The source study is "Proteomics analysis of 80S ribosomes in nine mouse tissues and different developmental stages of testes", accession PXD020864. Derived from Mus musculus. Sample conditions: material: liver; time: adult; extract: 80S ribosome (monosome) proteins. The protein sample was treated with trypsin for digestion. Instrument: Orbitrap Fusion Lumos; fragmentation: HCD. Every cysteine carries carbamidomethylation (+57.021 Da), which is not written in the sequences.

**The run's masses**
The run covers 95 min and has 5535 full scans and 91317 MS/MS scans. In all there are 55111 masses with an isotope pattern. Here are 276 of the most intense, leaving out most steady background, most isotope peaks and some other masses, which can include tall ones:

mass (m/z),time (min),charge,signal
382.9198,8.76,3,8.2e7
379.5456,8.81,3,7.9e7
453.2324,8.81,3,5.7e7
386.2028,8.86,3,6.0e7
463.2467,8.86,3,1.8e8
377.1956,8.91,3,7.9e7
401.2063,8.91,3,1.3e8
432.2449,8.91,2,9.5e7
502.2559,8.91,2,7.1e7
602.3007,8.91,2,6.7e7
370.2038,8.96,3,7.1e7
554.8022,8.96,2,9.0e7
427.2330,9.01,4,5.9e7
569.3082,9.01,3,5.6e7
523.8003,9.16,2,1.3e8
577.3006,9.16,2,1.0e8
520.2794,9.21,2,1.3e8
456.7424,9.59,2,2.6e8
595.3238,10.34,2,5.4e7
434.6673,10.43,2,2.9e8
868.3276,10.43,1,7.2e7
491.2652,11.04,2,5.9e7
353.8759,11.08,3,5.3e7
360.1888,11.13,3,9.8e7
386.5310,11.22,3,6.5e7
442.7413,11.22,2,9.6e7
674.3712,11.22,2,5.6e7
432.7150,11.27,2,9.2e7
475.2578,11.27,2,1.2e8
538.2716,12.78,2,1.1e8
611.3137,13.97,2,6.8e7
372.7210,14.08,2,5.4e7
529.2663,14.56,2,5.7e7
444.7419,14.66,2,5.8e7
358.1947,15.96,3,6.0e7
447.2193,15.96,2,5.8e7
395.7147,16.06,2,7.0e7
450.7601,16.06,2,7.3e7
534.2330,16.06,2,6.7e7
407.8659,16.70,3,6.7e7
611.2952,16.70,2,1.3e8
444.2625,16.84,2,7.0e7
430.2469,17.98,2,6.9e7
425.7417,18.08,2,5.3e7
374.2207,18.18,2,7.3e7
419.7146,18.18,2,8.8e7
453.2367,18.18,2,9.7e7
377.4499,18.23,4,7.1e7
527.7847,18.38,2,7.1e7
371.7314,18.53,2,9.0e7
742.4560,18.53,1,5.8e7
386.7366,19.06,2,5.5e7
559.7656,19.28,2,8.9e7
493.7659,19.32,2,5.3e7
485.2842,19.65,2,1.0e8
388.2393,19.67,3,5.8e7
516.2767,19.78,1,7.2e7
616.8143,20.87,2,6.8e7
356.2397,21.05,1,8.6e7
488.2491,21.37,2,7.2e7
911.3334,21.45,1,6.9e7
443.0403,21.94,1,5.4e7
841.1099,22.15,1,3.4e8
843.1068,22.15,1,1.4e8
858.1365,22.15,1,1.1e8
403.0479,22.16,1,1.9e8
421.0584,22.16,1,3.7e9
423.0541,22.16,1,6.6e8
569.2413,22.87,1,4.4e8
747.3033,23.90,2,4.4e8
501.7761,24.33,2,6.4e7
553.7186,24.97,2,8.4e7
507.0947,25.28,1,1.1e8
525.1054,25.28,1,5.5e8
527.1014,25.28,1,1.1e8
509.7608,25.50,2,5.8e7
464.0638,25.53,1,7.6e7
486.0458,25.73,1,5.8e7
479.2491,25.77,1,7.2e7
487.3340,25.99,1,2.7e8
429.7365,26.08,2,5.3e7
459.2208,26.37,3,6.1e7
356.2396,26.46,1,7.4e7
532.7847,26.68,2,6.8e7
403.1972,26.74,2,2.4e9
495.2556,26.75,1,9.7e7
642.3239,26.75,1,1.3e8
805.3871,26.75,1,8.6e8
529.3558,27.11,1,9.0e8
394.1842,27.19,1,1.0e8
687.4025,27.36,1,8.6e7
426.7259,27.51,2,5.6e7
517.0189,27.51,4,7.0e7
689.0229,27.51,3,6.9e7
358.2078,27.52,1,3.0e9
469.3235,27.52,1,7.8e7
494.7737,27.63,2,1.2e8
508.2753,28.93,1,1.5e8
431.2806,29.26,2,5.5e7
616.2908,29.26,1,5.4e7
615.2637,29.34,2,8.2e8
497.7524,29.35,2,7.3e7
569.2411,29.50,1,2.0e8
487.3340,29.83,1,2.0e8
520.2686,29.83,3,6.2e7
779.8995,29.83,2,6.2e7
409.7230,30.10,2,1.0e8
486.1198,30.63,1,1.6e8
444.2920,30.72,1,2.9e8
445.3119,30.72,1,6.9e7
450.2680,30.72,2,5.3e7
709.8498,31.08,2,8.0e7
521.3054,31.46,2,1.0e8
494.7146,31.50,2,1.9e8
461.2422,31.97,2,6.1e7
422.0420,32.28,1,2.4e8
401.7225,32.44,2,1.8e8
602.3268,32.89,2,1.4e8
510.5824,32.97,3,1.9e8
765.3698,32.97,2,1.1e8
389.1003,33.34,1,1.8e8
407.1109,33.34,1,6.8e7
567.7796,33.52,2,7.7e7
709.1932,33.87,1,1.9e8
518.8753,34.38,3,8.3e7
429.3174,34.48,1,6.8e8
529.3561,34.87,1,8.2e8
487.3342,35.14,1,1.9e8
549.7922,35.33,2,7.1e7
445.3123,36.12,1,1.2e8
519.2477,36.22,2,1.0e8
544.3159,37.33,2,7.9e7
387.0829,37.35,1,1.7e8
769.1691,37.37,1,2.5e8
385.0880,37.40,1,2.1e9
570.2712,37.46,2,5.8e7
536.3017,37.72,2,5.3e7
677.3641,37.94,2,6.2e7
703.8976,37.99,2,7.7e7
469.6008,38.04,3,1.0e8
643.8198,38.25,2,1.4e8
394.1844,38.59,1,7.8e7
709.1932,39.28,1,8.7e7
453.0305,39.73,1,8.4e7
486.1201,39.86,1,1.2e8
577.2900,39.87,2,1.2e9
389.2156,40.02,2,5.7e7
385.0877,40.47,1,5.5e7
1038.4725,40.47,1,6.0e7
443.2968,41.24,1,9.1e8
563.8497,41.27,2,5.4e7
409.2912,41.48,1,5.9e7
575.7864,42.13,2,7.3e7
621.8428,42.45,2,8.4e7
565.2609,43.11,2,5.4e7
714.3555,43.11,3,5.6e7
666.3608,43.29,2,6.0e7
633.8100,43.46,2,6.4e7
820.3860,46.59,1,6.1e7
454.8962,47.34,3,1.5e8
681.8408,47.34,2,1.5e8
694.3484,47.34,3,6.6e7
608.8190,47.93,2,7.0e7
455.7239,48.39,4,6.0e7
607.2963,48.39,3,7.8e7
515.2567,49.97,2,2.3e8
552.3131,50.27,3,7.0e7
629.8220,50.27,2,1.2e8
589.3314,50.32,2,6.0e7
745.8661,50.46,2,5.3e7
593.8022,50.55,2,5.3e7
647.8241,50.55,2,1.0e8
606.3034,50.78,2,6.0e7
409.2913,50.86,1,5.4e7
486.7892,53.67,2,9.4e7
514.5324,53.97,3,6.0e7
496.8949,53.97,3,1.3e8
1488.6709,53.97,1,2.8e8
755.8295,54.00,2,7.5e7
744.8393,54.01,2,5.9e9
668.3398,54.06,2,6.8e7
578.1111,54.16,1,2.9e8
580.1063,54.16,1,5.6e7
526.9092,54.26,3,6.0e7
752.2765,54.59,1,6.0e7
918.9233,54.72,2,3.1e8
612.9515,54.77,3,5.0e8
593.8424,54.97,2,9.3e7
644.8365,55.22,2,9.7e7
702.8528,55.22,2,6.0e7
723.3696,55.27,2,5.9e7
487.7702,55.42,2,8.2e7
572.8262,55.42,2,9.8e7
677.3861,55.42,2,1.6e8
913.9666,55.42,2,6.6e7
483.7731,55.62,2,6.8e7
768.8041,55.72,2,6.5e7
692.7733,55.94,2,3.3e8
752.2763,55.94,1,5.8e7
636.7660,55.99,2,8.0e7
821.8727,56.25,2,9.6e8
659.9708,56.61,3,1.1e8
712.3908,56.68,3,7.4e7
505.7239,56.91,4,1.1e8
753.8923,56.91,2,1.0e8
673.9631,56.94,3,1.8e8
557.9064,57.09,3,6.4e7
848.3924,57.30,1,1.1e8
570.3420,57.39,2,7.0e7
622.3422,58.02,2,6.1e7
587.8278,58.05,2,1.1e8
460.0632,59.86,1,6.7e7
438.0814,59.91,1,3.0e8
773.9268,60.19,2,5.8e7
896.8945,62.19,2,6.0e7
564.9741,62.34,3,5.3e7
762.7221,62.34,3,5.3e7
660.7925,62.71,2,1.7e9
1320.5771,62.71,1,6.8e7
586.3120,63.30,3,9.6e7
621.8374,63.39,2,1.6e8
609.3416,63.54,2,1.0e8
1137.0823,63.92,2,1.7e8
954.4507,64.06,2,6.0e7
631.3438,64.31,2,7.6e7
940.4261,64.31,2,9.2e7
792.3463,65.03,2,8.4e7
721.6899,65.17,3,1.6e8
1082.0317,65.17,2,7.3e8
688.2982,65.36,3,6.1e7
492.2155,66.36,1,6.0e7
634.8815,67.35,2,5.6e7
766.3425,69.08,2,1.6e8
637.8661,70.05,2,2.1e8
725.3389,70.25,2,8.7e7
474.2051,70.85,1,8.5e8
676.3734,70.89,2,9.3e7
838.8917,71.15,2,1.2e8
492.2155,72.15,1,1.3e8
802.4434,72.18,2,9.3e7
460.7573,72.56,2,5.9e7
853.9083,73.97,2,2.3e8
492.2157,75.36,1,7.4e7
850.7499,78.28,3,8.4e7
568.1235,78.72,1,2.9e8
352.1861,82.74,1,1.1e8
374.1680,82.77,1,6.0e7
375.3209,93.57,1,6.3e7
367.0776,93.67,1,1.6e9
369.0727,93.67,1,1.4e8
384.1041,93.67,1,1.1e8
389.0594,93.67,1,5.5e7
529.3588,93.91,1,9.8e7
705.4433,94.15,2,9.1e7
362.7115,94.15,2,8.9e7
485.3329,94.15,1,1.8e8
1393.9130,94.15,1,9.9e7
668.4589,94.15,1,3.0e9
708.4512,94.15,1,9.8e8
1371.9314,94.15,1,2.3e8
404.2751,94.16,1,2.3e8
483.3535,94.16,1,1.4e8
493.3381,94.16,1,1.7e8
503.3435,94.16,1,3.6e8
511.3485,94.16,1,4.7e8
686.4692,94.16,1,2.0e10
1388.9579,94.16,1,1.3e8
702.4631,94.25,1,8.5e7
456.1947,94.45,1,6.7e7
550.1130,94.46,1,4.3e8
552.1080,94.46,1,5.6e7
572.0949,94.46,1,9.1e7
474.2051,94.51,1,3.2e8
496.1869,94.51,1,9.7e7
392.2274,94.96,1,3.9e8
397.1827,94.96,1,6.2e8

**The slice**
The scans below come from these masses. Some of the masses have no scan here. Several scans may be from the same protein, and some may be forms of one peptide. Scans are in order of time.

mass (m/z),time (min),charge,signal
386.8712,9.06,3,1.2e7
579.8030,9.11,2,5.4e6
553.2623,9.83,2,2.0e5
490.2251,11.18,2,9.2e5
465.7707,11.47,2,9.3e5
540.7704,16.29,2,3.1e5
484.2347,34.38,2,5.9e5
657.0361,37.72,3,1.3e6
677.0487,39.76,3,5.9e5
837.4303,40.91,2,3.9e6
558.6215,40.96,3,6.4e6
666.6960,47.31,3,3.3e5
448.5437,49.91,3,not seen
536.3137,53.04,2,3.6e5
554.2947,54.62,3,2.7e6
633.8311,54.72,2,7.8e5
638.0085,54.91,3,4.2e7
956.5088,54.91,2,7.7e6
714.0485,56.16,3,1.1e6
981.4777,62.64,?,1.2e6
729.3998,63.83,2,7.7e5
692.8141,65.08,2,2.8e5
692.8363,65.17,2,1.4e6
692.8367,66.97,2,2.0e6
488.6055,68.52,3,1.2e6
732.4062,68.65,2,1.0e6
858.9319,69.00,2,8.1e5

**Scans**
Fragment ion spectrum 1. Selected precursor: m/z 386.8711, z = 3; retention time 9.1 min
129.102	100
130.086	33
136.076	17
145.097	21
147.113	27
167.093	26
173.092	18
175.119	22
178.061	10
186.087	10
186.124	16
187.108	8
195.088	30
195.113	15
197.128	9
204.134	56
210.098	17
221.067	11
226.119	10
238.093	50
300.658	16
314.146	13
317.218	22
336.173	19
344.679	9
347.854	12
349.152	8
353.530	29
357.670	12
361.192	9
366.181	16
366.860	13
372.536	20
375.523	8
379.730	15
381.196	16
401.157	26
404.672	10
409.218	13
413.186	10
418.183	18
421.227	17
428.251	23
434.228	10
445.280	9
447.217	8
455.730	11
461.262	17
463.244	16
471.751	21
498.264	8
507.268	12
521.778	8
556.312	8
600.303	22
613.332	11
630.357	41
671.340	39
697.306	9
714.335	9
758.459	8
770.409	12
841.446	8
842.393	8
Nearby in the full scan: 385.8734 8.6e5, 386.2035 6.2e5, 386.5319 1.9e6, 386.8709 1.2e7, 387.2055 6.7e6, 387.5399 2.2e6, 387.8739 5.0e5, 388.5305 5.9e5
Putative peptide: (carb)-GHYKGQQIGK
P(correct): 0.85
Competing matches: anything else, probability 0.15
Fragment ions: y1 147.113; y2 204.134; y3 317.218; y4 445.280; y6 630.357; y7 758.459; y7^2 379.730; y8^2 461.262; y9^3 353.530; b2 238.093; b3 401.157; b6 714.335; b6^2 357.670; b7 842.393; y1-H2O 129.102; y1-NH3 130.086; y2-H2O 186.124; y2-NH3 187.108; y4-NH3 428.251; y5-NH3 556.312; y6-NH3 613.332; b6-NH3 697.306; b6-NH3^2 349.152; b7-NH3^2 413.186; a2 210.098; precursor-NH3^3 381.196; internal-GQQ 314.146; Imm-Y 136.076

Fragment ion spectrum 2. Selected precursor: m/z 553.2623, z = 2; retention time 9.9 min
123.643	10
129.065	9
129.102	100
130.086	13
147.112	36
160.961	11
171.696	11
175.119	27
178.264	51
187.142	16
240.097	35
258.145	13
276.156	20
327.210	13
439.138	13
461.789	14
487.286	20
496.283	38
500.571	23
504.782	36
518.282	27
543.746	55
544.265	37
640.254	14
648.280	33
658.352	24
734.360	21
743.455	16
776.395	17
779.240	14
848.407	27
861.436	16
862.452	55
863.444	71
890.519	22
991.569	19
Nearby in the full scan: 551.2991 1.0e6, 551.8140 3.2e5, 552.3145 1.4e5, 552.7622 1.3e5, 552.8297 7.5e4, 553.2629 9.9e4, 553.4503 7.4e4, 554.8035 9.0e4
Putative peptide: QQNSELEEK isolated at M+1
P(correct): 0.99
Competing matches: none found
Fragment ions: y1 147.112; y2 276.156; y4 518.282; y6 734.360; y7 848.407; y1-H2O 129.102; y1-NH3 130.086; y2-H2O 258.145; b2-NH3 240.097; precursor-H2O^2 543.746

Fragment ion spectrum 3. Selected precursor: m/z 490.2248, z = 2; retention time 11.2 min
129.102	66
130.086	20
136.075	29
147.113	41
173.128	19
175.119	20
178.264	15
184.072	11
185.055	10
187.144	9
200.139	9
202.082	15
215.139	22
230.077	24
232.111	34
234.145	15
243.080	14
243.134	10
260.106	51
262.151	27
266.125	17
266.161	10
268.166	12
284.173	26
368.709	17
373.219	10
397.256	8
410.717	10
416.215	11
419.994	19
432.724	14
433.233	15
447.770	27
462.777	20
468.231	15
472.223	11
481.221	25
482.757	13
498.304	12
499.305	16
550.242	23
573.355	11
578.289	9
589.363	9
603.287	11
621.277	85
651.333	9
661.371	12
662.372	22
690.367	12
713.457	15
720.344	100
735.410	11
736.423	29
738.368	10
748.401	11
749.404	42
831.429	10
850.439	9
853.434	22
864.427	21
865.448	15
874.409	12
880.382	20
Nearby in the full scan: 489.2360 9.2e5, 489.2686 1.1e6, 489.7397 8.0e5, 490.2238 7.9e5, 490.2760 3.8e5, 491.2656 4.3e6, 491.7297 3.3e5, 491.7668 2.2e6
Putative peptide: VCVATCNR
P(correct): 0.99
Competing matches: none found
Fragment ions: y1 175.119; y4 550.242; y5 621.277; y6 720.344; y7 880.382; b2 260.106; a2 232.111; precursor-H2O^2 481.221

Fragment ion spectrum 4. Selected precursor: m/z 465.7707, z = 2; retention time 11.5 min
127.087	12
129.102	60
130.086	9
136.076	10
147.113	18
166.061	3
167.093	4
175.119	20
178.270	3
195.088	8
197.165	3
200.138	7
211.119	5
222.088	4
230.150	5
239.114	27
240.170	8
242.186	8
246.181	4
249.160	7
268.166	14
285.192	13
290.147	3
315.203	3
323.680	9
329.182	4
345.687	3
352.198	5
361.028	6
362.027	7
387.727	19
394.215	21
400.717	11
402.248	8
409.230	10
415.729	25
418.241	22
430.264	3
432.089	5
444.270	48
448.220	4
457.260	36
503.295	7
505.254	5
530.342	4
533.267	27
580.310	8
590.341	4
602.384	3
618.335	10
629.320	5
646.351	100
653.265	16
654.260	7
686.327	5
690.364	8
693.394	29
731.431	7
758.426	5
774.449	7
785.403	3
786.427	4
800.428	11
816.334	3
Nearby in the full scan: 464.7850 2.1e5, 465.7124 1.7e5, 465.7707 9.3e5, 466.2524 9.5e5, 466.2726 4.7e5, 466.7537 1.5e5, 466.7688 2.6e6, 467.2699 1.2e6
Putative peptide: LK(carb)LDKDR
P(correct): 0.70
Competing matches: (carb)-LKLDKDR, probability 0.15; anything else, probability 0.15
Positional isomers that this scan does not fully resolve.
Fragment ions, taking the likeliest candidate: y1 175.119; y2 290.147; y3 418.241; y4 533.267; y5 646.351; y5^2 323.680; y6^2 409.230; b2 285.192; y5-NH3 629.320; y6-NH3 800.428; y6-NH3^2 400.717; b2-NH3 268.166; precursor-NH3^2 457.260

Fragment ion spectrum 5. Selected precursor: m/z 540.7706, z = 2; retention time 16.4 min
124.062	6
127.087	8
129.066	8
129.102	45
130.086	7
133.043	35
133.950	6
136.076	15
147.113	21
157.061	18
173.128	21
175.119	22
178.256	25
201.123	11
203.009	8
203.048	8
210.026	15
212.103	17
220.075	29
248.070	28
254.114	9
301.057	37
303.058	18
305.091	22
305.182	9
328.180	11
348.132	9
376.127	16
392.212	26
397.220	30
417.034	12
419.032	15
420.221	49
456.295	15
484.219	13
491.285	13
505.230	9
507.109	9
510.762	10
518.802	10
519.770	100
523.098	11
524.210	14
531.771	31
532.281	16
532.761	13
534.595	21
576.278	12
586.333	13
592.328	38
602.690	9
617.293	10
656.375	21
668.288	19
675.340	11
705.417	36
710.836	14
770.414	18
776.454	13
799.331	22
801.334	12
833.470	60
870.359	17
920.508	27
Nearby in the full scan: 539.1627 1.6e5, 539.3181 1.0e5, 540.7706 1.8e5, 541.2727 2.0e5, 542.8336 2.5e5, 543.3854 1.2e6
Putative peptide: CSGALTVSSAK
P(correct): 0.99
Competing matches: none found
Fragment ions: y1 147.113; y3 305.182; y4 392.212; y5 491.285; y6 592.328; y7 705.417; y8 776.454; y9 833.470; y10 920.508; b2 248.070; b3 305.091; b4 376.127; y1-H2O 129.102; y1-NH3 130.086; y2-NH3 201.123; a1 133.043; a2 220.075; a4 348.132; precursor-H2O^2 531.771

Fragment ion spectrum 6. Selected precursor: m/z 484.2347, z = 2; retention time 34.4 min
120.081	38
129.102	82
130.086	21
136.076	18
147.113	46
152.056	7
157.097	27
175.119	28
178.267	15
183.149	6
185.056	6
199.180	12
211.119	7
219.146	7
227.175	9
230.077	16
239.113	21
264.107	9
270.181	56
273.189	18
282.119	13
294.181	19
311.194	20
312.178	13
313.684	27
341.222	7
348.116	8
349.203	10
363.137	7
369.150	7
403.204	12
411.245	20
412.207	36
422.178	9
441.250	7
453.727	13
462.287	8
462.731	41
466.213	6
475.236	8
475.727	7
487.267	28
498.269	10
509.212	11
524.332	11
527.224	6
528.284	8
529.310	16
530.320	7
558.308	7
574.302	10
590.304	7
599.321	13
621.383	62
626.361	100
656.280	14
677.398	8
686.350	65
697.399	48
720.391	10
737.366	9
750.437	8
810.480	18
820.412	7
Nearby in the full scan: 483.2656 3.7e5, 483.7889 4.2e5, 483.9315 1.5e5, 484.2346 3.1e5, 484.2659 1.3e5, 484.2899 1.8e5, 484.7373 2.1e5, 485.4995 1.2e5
Putative peptide: (carb)-THSASFFK
P(correct): 0.90
Competing matches: none found
Fragment ions: y1 147.113; y2 294.181; y3 441.250; y4 528.284; y5 599.321; y6 686.350; y7^2 412.207; b2 282.119; b3 369.150; b5 527.224; y1-H2O 129.102; y1-NH3 130.086; y7-H2O^2 403.204; b2-H2O 264.107; b4-H2O 422.178; b5-H2O 509.212; b6-H2O 656.280; precursor-H2O^2 475.236; precursor-NH3^2 475.727; Imm-F 120.081

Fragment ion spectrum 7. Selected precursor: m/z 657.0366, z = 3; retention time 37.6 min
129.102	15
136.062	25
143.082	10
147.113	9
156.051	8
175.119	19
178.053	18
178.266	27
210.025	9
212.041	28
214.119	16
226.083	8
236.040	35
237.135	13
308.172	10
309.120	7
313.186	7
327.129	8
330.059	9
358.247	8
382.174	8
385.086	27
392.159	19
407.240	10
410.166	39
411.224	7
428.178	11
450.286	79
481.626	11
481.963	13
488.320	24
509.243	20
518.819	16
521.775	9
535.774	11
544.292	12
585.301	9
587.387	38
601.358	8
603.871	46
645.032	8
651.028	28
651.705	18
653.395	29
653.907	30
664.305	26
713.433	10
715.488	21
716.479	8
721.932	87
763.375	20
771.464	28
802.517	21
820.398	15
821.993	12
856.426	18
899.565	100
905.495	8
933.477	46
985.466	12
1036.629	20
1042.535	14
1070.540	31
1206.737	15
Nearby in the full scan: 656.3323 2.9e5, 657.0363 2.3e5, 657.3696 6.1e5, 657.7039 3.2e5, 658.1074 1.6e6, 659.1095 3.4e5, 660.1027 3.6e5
Putative peptide: AN(-nh3)GTTVHVGIHPSKVVITR
P(correct): 0.70
Competing matches: anything else, probability 0.30
Fragment ions: y1 175.119; y4 488.320; y5 587.387; y6 715.488; y6^2 358.247; y7 802.517; y8 899.565; y8^2 450.286; y9 1036.629; y9^2 518.819; y11 1206.737; y11^2 603.871; y13^2 721.932; y14^2 771.464; y15^2 821.993; b3 226.083; b4 327.129; b5 428.178; b7 664.305; b8 763.375; b9 820.398; b10 933.477; b11 1070.540; b11^2 535.774; b4-H2O 309.120; b5-H2O 410.166; b6-H2O 509.243; precursor-H2O^3 651.028; internal-VH 237.135; internal-GIH 308.172; internal-PSK 313.186; internal-HVGI 407.240

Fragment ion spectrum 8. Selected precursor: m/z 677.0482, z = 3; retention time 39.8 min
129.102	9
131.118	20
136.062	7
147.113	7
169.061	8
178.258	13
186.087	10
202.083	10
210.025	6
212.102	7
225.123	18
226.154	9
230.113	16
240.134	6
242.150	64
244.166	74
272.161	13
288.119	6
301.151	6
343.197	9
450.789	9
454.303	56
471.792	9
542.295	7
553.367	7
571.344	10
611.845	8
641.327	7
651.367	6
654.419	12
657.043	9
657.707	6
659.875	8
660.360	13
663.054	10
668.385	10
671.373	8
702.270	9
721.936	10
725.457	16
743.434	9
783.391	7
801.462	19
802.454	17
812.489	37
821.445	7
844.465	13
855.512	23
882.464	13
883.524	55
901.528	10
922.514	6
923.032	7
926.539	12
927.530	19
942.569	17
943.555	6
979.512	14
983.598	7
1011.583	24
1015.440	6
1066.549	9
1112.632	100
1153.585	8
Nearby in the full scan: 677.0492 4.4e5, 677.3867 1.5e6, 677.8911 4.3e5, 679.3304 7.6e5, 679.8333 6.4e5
Putative peptide: no reliable match

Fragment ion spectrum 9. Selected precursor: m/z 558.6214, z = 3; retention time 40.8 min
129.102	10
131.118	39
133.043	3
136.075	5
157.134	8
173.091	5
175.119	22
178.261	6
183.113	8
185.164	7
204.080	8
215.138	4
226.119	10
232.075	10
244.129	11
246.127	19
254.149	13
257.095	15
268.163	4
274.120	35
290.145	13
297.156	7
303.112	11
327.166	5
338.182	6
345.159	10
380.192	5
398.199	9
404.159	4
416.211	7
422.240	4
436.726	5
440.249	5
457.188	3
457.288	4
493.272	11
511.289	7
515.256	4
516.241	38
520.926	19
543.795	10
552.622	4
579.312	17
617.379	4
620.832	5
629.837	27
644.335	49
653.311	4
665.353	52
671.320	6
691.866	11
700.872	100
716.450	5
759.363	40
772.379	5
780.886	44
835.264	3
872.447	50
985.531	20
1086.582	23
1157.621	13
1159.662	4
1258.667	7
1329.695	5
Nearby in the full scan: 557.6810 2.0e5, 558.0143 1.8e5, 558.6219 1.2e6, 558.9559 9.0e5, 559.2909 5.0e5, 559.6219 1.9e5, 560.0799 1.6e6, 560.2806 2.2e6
Putative peptide: LCAATATILDKPEDR
P(correct): 0.99
Competing matches: none found
Fragment ions: y1 175.119; y2 290.145; y4 516.241; y5 644.335; y6 759.363; y6^2 380.192; y7 872.447; y7^2 436.726; y8 985.531; y8^2 493.272; y9 1086.582; y9^2 543.795; y10 1157.621; y10^2 579.312; y11 1258.667; y11^2 629.837; y12 1329.695; y12^2 665.353; y13^2 700.872; y14^2 780.886; y14^3 520.926; b2 274.120; b3 345.159; y11-H2O^2 620.832; y13-H2O^2 691.866; y14-NH3^2 772.379; b7-H2O 671.320; a2 246.127; precursor-H2O^3 552.622; internal-AT 173.091; internal-CA-CO 204.080; internal-TI 215.138; internal-CA 232.075; internal-DK 244.129; internal-CAA 303.112; internal-CAAT 404.159; Imm-C(cam) 133.043

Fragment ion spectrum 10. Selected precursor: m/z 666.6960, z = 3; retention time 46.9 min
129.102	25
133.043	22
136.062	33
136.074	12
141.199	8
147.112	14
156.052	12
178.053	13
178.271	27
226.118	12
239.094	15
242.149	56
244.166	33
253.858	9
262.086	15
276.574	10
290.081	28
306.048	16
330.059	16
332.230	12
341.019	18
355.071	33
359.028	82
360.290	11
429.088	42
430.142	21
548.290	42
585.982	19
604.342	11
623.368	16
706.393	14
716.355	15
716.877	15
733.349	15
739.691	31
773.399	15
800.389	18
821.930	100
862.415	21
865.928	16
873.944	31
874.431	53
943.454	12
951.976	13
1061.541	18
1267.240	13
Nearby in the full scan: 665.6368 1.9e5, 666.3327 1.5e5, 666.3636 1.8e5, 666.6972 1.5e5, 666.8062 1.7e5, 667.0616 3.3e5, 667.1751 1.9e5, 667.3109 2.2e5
Putative peptide: AGLLPNHRPQLPEGCLPK isolated at M+1
P(correct): 0.90
Competing matches: none found
Fragment ions: y1 147.112; y2 244.166; y7 800.389; y13^2 773.399; y14^2 821.930; y15^3 585.982; b3 242.149; y1-H2O 129.102; Imm-C(cam) 133.043

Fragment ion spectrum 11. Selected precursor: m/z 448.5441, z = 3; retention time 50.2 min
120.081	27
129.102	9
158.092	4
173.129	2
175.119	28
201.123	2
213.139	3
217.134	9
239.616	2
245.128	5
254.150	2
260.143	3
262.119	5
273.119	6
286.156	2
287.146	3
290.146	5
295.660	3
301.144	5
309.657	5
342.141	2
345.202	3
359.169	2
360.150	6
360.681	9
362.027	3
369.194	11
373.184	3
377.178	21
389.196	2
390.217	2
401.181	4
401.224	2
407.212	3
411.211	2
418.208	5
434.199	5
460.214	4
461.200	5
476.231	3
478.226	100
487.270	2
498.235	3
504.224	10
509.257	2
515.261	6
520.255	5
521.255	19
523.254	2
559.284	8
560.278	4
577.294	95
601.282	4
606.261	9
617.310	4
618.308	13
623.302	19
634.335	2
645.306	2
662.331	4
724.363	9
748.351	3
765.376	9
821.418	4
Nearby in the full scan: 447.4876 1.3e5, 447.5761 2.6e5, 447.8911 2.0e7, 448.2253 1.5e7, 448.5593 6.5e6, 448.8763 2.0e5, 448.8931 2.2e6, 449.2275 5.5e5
Putative peptide: MEFNPFVTSDR isolated at M+1
P(correct): 0.90
Competing matches: none found
Fragment ions: y1 175.119; y2 290.146; y3 377.178; y4 478.226; y4^2 239.616; y5 577.294; y6 724.363; y7 821.418; y7^2 411.211; y1-NH3 158.092; y2-NH3 273.119; y3-H2O 359.169; y3-NH3 360.150; y4-H2O 460.214; y4-NH3 461.200; y5-H2O 559.284; internal-VT-CO 173.129; internal-VT 201.123; internal-PF-CO 217.134; internal-PF 245.128; internal-FN 262.119; Imm-F 120.081

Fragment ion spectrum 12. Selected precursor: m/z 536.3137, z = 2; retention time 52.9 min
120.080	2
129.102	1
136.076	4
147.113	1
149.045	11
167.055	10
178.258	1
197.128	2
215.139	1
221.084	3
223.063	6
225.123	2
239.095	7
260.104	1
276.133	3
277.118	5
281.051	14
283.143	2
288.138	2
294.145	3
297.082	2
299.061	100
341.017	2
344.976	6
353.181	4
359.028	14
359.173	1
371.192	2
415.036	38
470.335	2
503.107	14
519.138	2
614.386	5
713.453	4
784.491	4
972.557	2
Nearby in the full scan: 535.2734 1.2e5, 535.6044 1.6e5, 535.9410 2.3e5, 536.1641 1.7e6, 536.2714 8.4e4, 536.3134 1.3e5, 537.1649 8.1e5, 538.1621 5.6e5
Putative peptide: VGMAVGSPLLK
P(correct): 0.90
Competing matches: none found
Fragment ions: y1 147.113; y4 470.335; y6 614.386; y7 713.453; y8 784.491; y10 972.557; b3 288.138; b4 359.173; a2 129.102

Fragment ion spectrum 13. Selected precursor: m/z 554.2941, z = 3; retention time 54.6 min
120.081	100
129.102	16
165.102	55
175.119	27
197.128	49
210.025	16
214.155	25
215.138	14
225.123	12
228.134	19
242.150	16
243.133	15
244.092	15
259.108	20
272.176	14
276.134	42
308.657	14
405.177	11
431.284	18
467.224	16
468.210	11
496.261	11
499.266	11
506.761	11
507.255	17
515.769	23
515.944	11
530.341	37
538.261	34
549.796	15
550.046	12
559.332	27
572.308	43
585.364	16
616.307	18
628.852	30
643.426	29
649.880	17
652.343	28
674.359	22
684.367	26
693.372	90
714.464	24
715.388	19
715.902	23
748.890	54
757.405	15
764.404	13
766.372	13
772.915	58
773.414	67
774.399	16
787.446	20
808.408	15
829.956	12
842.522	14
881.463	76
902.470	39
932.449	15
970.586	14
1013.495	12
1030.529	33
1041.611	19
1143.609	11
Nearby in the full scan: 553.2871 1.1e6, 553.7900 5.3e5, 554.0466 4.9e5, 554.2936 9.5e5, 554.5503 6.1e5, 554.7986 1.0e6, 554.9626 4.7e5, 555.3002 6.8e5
Putative peptide: FQELLQDLDKQQR
P(correct): 0.99
Competing matches: none found
Fragment ions: y1 175.119; y4 559.332; y5 674.359; y6 787.446; y7 902.470; y8 1030.529; y8^2 515.769; y9 1143.609; y9^2 572.308; y10^2 628.852; y11^2 693.372; y12^2 757.405; b2 276.134; b3 405.177; y8-NH3 1013.495; y8-H2O^2 506.761; y8-NH3^2 507.255; y11-H2O^2 684.367; y12-NH3^2 748.890; b2-NH3 259.108; internal-LQ-CO 214.155; internal-EL-CO 215.138; internal-EL-H2O 225.123; internal-LQ 242.150; internal-EL 243.133; internal-QD 244.092; Imm-F 120.081

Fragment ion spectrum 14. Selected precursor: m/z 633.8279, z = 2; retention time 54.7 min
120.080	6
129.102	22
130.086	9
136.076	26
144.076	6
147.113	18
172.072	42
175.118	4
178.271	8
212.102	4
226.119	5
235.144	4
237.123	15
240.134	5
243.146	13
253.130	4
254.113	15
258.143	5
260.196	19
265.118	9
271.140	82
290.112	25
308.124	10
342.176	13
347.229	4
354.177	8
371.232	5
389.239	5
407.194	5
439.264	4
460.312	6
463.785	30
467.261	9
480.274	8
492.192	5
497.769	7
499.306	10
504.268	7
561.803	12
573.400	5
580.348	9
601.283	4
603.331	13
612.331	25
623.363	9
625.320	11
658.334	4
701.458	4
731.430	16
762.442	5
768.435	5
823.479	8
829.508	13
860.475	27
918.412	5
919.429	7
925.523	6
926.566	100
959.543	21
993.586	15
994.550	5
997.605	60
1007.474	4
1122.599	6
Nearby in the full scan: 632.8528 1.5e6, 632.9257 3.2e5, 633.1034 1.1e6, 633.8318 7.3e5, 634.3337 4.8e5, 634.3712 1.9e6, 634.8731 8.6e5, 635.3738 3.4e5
Putative peptide: (carb)-TYVEKVDELK
P(correct): 0.85
Competing matches: anything else, probability 0.15
Fragment ions: y1 147.113; y2 260.196; y3 389.239; y4 504.268; y5 603.331; y6 731.430; y7 860.475; y8 959.543; y8^2 480.274; y9 1122.599; y9^2 561.803; b2 308.124; b3 407.194; b8 1007.474; y1-H2O 129.102; y1-NH3 130.086; y3-H2O 371.232; b2-H2O 290.112; precursor-NH3^2 625.320; Imm-Y 136.076

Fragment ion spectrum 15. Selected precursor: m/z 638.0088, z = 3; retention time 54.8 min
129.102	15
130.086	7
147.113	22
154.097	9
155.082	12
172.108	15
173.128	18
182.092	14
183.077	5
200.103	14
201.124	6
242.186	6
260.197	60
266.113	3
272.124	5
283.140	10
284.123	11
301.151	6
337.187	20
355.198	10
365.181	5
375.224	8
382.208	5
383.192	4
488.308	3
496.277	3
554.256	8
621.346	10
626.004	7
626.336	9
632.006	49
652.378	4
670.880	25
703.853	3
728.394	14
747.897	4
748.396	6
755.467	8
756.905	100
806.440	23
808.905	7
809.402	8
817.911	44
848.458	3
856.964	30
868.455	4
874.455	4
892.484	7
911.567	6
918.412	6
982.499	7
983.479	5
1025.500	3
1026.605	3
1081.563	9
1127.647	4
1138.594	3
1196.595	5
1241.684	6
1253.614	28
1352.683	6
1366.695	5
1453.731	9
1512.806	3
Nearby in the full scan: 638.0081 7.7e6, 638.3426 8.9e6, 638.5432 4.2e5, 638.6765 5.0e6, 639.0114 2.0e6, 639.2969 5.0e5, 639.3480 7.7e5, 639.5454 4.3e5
Putative peptide: QATVGDVNTDRPGLLDLK
P(correct): 0.99
Competing matches: none found
Fragment ions: y1 147.113; y2 260.197; y3 375.224; y4 488.308; y7 755.467; y8 911.567; y10 1127.647; y11 1241.684; y11^2 621.346; y12^2 670.880; y13^2 728.394; y14 1512.806; y14^2 756.905; y15^2 806.440; y16^2 856.964; y17^2 892.484; b2 200.103; b3 301.151; y1-H2O 129.102; y1-NH3 130.086; y2-H2O 242.186; y14-H2O^2 747.897; y14-NH3^2 748.396; b2-H2O 182.092; b2-NH3 183.077; b3-H2O 283.140; b3-NH3 284.123; b4-H2O 382.208; b4-NH3 383.192; b6-H2O 554.256; b14-H2O^2 703.853; b16-H2O^2 817.911; b17-H2O^2 874.455; a2 172.108; precursor-H2O^3 632.006; internal-PG 155.082; internal-TV-CO 173.128; internal-TV 201.124; internal-VGD 272.124; internal-PGLLD 496.277

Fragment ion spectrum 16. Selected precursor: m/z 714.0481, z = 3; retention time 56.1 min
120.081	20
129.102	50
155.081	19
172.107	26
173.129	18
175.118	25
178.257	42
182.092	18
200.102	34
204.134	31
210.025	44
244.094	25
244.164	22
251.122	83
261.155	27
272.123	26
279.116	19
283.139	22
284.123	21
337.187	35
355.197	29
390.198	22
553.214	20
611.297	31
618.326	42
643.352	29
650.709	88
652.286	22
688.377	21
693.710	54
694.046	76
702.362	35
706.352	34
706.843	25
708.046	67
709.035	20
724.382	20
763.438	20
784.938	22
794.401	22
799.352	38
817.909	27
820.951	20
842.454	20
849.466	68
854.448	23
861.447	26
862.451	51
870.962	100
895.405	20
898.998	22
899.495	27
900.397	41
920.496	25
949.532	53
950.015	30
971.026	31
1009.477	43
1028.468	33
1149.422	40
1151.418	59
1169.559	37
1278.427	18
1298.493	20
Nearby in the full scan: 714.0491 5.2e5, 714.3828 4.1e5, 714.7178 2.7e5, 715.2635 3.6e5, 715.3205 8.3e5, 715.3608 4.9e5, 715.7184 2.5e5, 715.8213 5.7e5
Putative peptide: QATVGDVNTDRPGLLDLK(carb)GK
P(correct): 0.25
Competing matches: anything else, probability 0.75
Fragment ions: y2 204.134; y14^2 784.938; y15^2 842.454; y16^2 870.962; y17^2 920.496; y18^2 971.026; b2 200.102; y1-H2O 129.102; y16-NH3^2 862.451; b2-H2O 182.092; b3-H2O 283.139; b3-NH3 284.123; b16-H2O^2 817.909; a2 172.107; precursor-H2O^3 708.046; internal-VGD 272.123

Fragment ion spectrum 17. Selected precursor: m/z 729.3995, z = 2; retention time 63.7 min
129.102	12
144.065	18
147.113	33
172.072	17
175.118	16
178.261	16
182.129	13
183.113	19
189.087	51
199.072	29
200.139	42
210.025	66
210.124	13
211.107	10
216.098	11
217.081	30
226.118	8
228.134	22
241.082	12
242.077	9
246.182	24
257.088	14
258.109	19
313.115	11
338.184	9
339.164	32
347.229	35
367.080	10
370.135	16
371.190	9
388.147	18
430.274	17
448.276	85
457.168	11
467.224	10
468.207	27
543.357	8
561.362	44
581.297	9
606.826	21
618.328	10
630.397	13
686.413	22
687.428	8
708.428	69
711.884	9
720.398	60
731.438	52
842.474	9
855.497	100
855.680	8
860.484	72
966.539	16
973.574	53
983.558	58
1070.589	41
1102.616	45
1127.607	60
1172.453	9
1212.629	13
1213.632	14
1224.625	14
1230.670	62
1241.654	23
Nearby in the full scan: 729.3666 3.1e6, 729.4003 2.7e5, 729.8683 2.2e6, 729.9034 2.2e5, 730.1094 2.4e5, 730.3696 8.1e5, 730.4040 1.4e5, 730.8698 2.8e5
Putative peptide: QVQELETSLAALR
P(correct): 0.99
Competing matches: none found
Fragment ions: y1 175.118; y4 430.274; y5 543.357; y6 630.397; y7 731.438; y8 860.484; y9 973.574; y10 1102.616; y11 1230.670; b2 228.134; y8-H2O 842.474; y11-NH3 1213.632; y11-H2O^2 606.826; b2-H2O 210.124; b2-NH3 211.107; b3-H2O 338.184; b3-NH3 339.164; b4-H2O 467.224; b4-NH3 468.207; b5-NH3 581.297; a2 200.139; precursor-H2O^2 720.398; internal-QEL 371.190
Likely co-fragmented peptide: DTNGSQFFITTVK, charge 2, m/z 729.37; its peaks: y1 147.113; b2 217.081; y2 246.182; y3 347.229; b4 388.147; y4 448.276; y5 561.362; y6 708.428; y7 855.497; y8 983.558; y9 1070.589; y10 1127.607; y11 1241.654

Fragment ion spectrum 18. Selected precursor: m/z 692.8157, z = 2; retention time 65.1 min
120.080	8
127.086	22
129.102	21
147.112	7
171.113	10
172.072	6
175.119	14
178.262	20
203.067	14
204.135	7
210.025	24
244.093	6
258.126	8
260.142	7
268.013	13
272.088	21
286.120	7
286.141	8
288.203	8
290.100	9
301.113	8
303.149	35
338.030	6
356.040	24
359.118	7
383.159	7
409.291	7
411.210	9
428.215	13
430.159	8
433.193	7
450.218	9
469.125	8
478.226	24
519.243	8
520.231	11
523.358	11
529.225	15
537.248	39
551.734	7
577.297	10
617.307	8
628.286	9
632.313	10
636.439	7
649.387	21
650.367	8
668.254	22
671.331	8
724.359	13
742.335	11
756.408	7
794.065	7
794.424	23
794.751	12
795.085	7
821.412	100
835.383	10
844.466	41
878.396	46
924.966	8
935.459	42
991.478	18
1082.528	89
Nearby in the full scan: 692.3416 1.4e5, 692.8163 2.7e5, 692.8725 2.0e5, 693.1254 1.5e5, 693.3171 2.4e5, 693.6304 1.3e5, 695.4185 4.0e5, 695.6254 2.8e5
Putative peptide: (ac)-MEFNPFVTSDR
P(correct): 0.99
Competing matches: none found
Fragment ions: y1 175.119; y4 478.226; y5 577.297; y6 724.359; y7 821.412; y7^2 411.210; y8 935.459; y9 1082.528; Imm-F 120.080

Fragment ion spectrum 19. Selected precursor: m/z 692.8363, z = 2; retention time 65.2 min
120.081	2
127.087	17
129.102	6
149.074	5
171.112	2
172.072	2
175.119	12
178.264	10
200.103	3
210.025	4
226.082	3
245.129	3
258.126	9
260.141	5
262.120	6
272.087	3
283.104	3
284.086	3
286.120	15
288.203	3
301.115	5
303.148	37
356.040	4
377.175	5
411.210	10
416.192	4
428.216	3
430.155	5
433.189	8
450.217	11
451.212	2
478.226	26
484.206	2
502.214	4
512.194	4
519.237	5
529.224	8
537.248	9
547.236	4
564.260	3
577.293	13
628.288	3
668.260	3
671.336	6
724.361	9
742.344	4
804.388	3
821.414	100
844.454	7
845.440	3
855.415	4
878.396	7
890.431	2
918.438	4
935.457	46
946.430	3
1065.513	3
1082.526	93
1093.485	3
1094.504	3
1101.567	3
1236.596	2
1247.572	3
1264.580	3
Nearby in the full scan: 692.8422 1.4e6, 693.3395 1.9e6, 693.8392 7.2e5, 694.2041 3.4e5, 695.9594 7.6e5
Putative peptide: MK(carb)FNPFVTSDR
P(correct): 0.85
Competing matches: anything else, probability 0.15
Fragment ions: y1 175.119; y3 377.175; y4 478.226; y5 577.293; y6 724.361; y7 821.414; y7^2 411.210; y8 935.457; y9 1082.526; b2 303.148; b3 450.217; b4 564.260; y7-NH3 804.388; y8-NH3 918.438; y10-NH3 1236.596; b2-NH3 286.120; b3-NH3 433.189; b4-NH3 547.236; internal-PF 245.129; internal-FN 262.120; Imm-F 120.081

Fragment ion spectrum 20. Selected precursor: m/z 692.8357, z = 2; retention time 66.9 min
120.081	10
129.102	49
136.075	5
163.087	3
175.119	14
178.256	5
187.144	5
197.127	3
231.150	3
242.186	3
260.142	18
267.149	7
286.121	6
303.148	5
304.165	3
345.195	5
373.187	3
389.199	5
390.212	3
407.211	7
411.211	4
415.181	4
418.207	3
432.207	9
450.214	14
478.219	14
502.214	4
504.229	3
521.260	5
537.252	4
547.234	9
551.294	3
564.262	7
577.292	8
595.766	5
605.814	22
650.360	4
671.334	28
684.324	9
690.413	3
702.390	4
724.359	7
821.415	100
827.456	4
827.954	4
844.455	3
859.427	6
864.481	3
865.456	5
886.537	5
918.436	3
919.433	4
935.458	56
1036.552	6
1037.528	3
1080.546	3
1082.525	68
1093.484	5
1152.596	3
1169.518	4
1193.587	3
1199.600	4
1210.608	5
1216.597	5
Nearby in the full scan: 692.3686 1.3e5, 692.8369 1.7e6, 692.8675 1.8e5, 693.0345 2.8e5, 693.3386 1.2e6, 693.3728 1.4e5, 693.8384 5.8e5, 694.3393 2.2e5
Same precursor as scan 19, but 2 min later. A modification may sit on another residue here, which would move the fragments between the two sites. The peaks in common include that scan's y1, y4, y5, y6, y7, y7^2, y8 and y9.
Putative peptide: (carb)-MKFNPFVTSDR
P(correct): 0.90
Competing matches: none found
Fragment ions: y1 175.119; y4 478.219; y5 577.292; y6 724.359; y7 821.415; y7^2 411.211; y8 935.458; y9 1082.525; y10 1210.608; y10^2 605.814; b2 303.148; b3 450.214; b4 564.262; y8-NH3 918.436; y10-NH3 1193.587; b2-NH3 286.121; b3-H2O 432.207; b4-NH3 547.234; precursor-NH3^2 684.324; internal-KFN 390.212; Imm-F 120.081; y8-NH3+i 919.433

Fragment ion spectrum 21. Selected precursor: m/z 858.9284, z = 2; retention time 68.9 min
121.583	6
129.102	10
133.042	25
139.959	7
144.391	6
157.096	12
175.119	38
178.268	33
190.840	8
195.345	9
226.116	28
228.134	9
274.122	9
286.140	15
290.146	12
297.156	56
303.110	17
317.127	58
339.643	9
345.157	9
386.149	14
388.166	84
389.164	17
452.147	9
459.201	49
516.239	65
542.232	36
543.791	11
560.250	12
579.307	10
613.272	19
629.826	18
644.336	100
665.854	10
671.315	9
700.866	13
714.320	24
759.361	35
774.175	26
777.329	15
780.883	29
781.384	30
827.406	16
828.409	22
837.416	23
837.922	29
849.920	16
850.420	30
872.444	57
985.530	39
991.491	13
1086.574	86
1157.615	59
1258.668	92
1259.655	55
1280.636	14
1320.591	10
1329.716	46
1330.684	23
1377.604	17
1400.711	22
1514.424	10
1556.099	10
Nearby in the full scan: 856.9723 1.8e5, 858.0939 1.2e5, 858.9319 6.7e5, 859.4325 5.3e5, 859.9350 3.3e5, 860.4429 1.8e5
Against scan 9, the neutral mass is about 43.00 Da heavier. The peaks in common include that scan's y9^2, y10, y10^2, y11, y11^2, y12, y13^2 and y14^2. Moved by the same mass: that scan's b2 to 317.127, b3 to 388.166.
Putative peptide: (carb)-LCAATATILDKPEDR
P(correct): 0.90
Competing matches: none found
Fragment ions: y1 175.119; y2 290.146; y4 516.239; y5 644.336; y6 759.361; y7 872.444; y8 985.530; y9 1086.574; y9^2 543.791; y10 1157.615; y10^2 579.307; y11 1258.668; y11^2 629.826; y12 1329.716; y13^2 700.866; y14^2 780.883; b1 157.096; b2 317.127; b3 388.166; b4 459.201; b5 560.250; b5-H2O 542.232; b6-H2O 613.272; b7-H2O 714.320; b8-H2O 827.406; a1 129.102; precursor-H2O^2 849.920; precursor-NH3^2 850.420; internal-CAA 303.110; Imm-C(cam) 133.042; y14^2+i 781.384

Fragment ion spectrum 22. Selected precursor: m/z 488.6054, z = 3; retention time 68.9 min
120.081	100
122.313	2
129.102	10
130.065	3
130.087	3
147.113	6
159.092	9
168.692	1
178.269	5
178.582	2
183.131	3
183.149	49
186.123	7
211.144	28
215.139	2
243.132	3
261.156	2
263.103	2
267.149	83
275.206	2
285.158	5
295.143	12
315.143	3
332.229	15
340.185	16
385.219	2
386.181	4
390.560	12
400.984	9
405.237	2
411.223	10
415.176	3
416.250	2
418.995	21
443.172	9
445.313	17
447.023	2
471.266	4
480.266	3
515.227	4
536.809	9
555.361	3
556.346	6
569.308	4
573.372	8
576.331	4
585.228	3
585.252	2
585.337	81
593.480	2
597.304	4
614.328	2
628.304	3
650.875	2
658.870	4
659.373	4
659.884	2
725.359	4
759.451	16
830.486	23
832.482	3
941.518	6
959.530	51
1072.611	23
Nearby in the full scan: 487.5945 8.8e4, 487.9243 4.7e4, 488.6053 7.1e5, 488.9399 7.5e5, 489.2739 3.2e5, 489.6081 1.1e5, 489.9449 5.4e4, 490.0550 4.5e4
Putative peptide: FFPLEAWQIGKK
P(correct): 0.99
Competing matches: none found
Fragment ions: y1 147.113; y2 275.206; y3 332.229; y4 445.313; y5 573.372; y6 759.451; y7 830.486; y8 959.530; y8^2 480.266; y9 1072.611; y9^2 536.809; y10^2 585.337; y10^3 390.560; y11^2 658.870; b2 295.143; y1-H2O 129.102; y1-NH3 130.087; y5-NH3 556.346; y8-H2O 941.518; y8-H2O^2 471.266; y10-H2O^2 576.331; a2 267.149; internal-PL-CO 183.149; internal-GK 186.123; internal-PL 211.144; internal-LE-CO 215.139; internal-LE 243.132; internal-WQ 315.143; internal-PLE 340.185; internal-AWQ 386.181; internal-PLEA 411.223; internal-EAWQ 515.227; internal-PLEAW 597.304; internal-PLEAWQ 725.359; Imm-F 120.081; Imm-W 159.092; y11^2+i 659.373

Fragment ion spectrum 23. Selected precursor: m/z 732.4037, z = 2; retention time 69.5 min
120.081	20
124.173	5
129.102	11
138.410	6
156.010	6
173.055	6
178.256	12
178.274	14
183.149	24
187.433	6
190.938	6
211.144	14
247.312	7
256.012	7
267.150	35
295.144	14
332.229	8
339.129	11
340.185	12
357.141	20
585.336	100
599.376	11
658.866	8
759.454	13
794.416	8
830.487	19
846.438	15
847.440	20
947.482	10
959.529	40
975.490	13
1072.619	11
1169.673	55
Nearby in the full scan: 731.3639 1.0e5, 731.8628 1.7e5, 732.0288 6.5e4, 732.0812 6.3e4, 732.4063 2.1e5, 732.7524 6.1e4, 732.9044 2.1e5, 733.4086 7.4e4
Same neutral mass as scan 22, at another charge. Recurring here: scan 22's b2, y3, y6, y7, y8, y9, y10^2 and y11^2.
Putative peptide: FFPLEAWQIGKK
P(correct): 0.99
Competing matches: none found
Fragment ions: y3 332.229; y6 759.454; y7 830.487; y8 959.529; y9 1072.619; y10 1169.673; y10^2 585.336; y11^2 658.866; b2 295.144; y1-H2O 129.102; a2 267.150; internal-PL-CO 183.149; internal-PL 211.144; internal-PLE 340.185; Imm-F 120.081

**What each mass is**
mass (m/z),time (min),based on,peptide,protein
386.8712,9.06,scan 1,(carb)-GHYKGQQIGK,Rpl26
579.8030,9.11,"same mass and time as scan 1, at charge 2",(carb)-GHYKGQQIGK,Rpl26
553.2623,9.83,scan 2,QQNSELEEK isolated at M+1,Golga2
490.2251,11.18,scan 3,VCVATCNR,Gne
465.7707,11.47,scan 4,LK(carb)LDKDR (site uncertain),Rpl26
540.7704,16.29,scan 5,CSGALTVSSAK,Nbas
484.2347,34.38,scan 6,(carb)-THSASFFK,Ddt
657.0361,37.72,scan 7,AN(-nh3)GTTVHVGIHPSKVVITR (uncertain),"Rpl26, if the peptide is right"
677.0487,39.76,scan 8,unknown,-
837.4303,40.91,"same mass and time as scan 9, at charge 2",LCAATATILDKPEDR,Ddt
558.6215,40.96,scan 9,LCAATATILDKPEDR,Ddt
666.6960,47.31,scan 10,AGLLPNHRPQLPEGCLPK isolated at M+1,Mrps18a
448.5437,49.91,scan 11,MEFNPFVTSDR isolated at M+1,a variant or close relative of Rpl26
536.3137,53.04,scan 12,VGMAVGSPLLK,Mrps18a
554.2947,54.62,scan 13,FQELLQDLDKQQR,Gadd45gip1
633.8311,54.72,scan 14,(carb)-TYVEKVDELK,Dbi
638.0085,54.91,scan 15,QATVGDVNTDRPGLLDLK,Dbi
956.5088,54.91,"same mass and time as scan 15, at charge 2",QATVGDVNTDRPGLLDLK,Dbi
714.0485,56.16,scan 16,QATVGDVNTDRPGLLDLK(carb)GK (only a guess),"Dbi, if the peptide is right"
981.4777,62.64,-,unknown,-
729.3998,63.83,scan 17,QVQELETSLAALR,Golga2
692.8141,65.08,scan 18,(ac)-MEFNPFVTSDR,a variant or close relative of Rpl26
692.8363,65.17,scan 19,MK(carb)FNPFVTSDR,Rpl26
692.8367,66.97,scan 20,(carb)-MKFNPFVTSDR,Rpl26
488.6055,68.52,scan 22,FFPLEAWQIGKK,Ddt
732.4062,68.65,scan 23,FFPLEAWQIGKK,Ddt
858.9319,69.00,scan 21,(carb)-LCAATATILDKPEDR,Ddt

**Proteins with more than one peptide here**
- Scans 1, 4, 11, 18, 19 and 20: 4 peptides of Large ribosomal subunit protein uL24 (Rpl26, P61255) or of its close relatives. Scan 7 may belong here too.
- Scans 2 and 17: 2 peptides of Golgin subfamily A member 2 (Golga2, Q921M4). These scans cover residues 312-320 and 431-443 of its 999 residues.
- Scans 6, 9, 21, 22 and 23: 3 peptides of D-dopachrome decarboxylase (Ddt, O35215). These scans cover residues 23-37, 76-83 and 100-111 of its 118 residues.
- Scans 10 and 12: 2 peptides of Large ribosomal subunit protein mL66 (Mrps18a, Q99N85). These scans cover residues 125-142 and 172-182 of its 196 residues.
- Scans 14 and 15: 2 peptides of Acyl-CoA-binding protein (Dbi, P31786). These scans cover residues 34-51 and 73-82 of its 87 residues. Scan 16 may belong here too.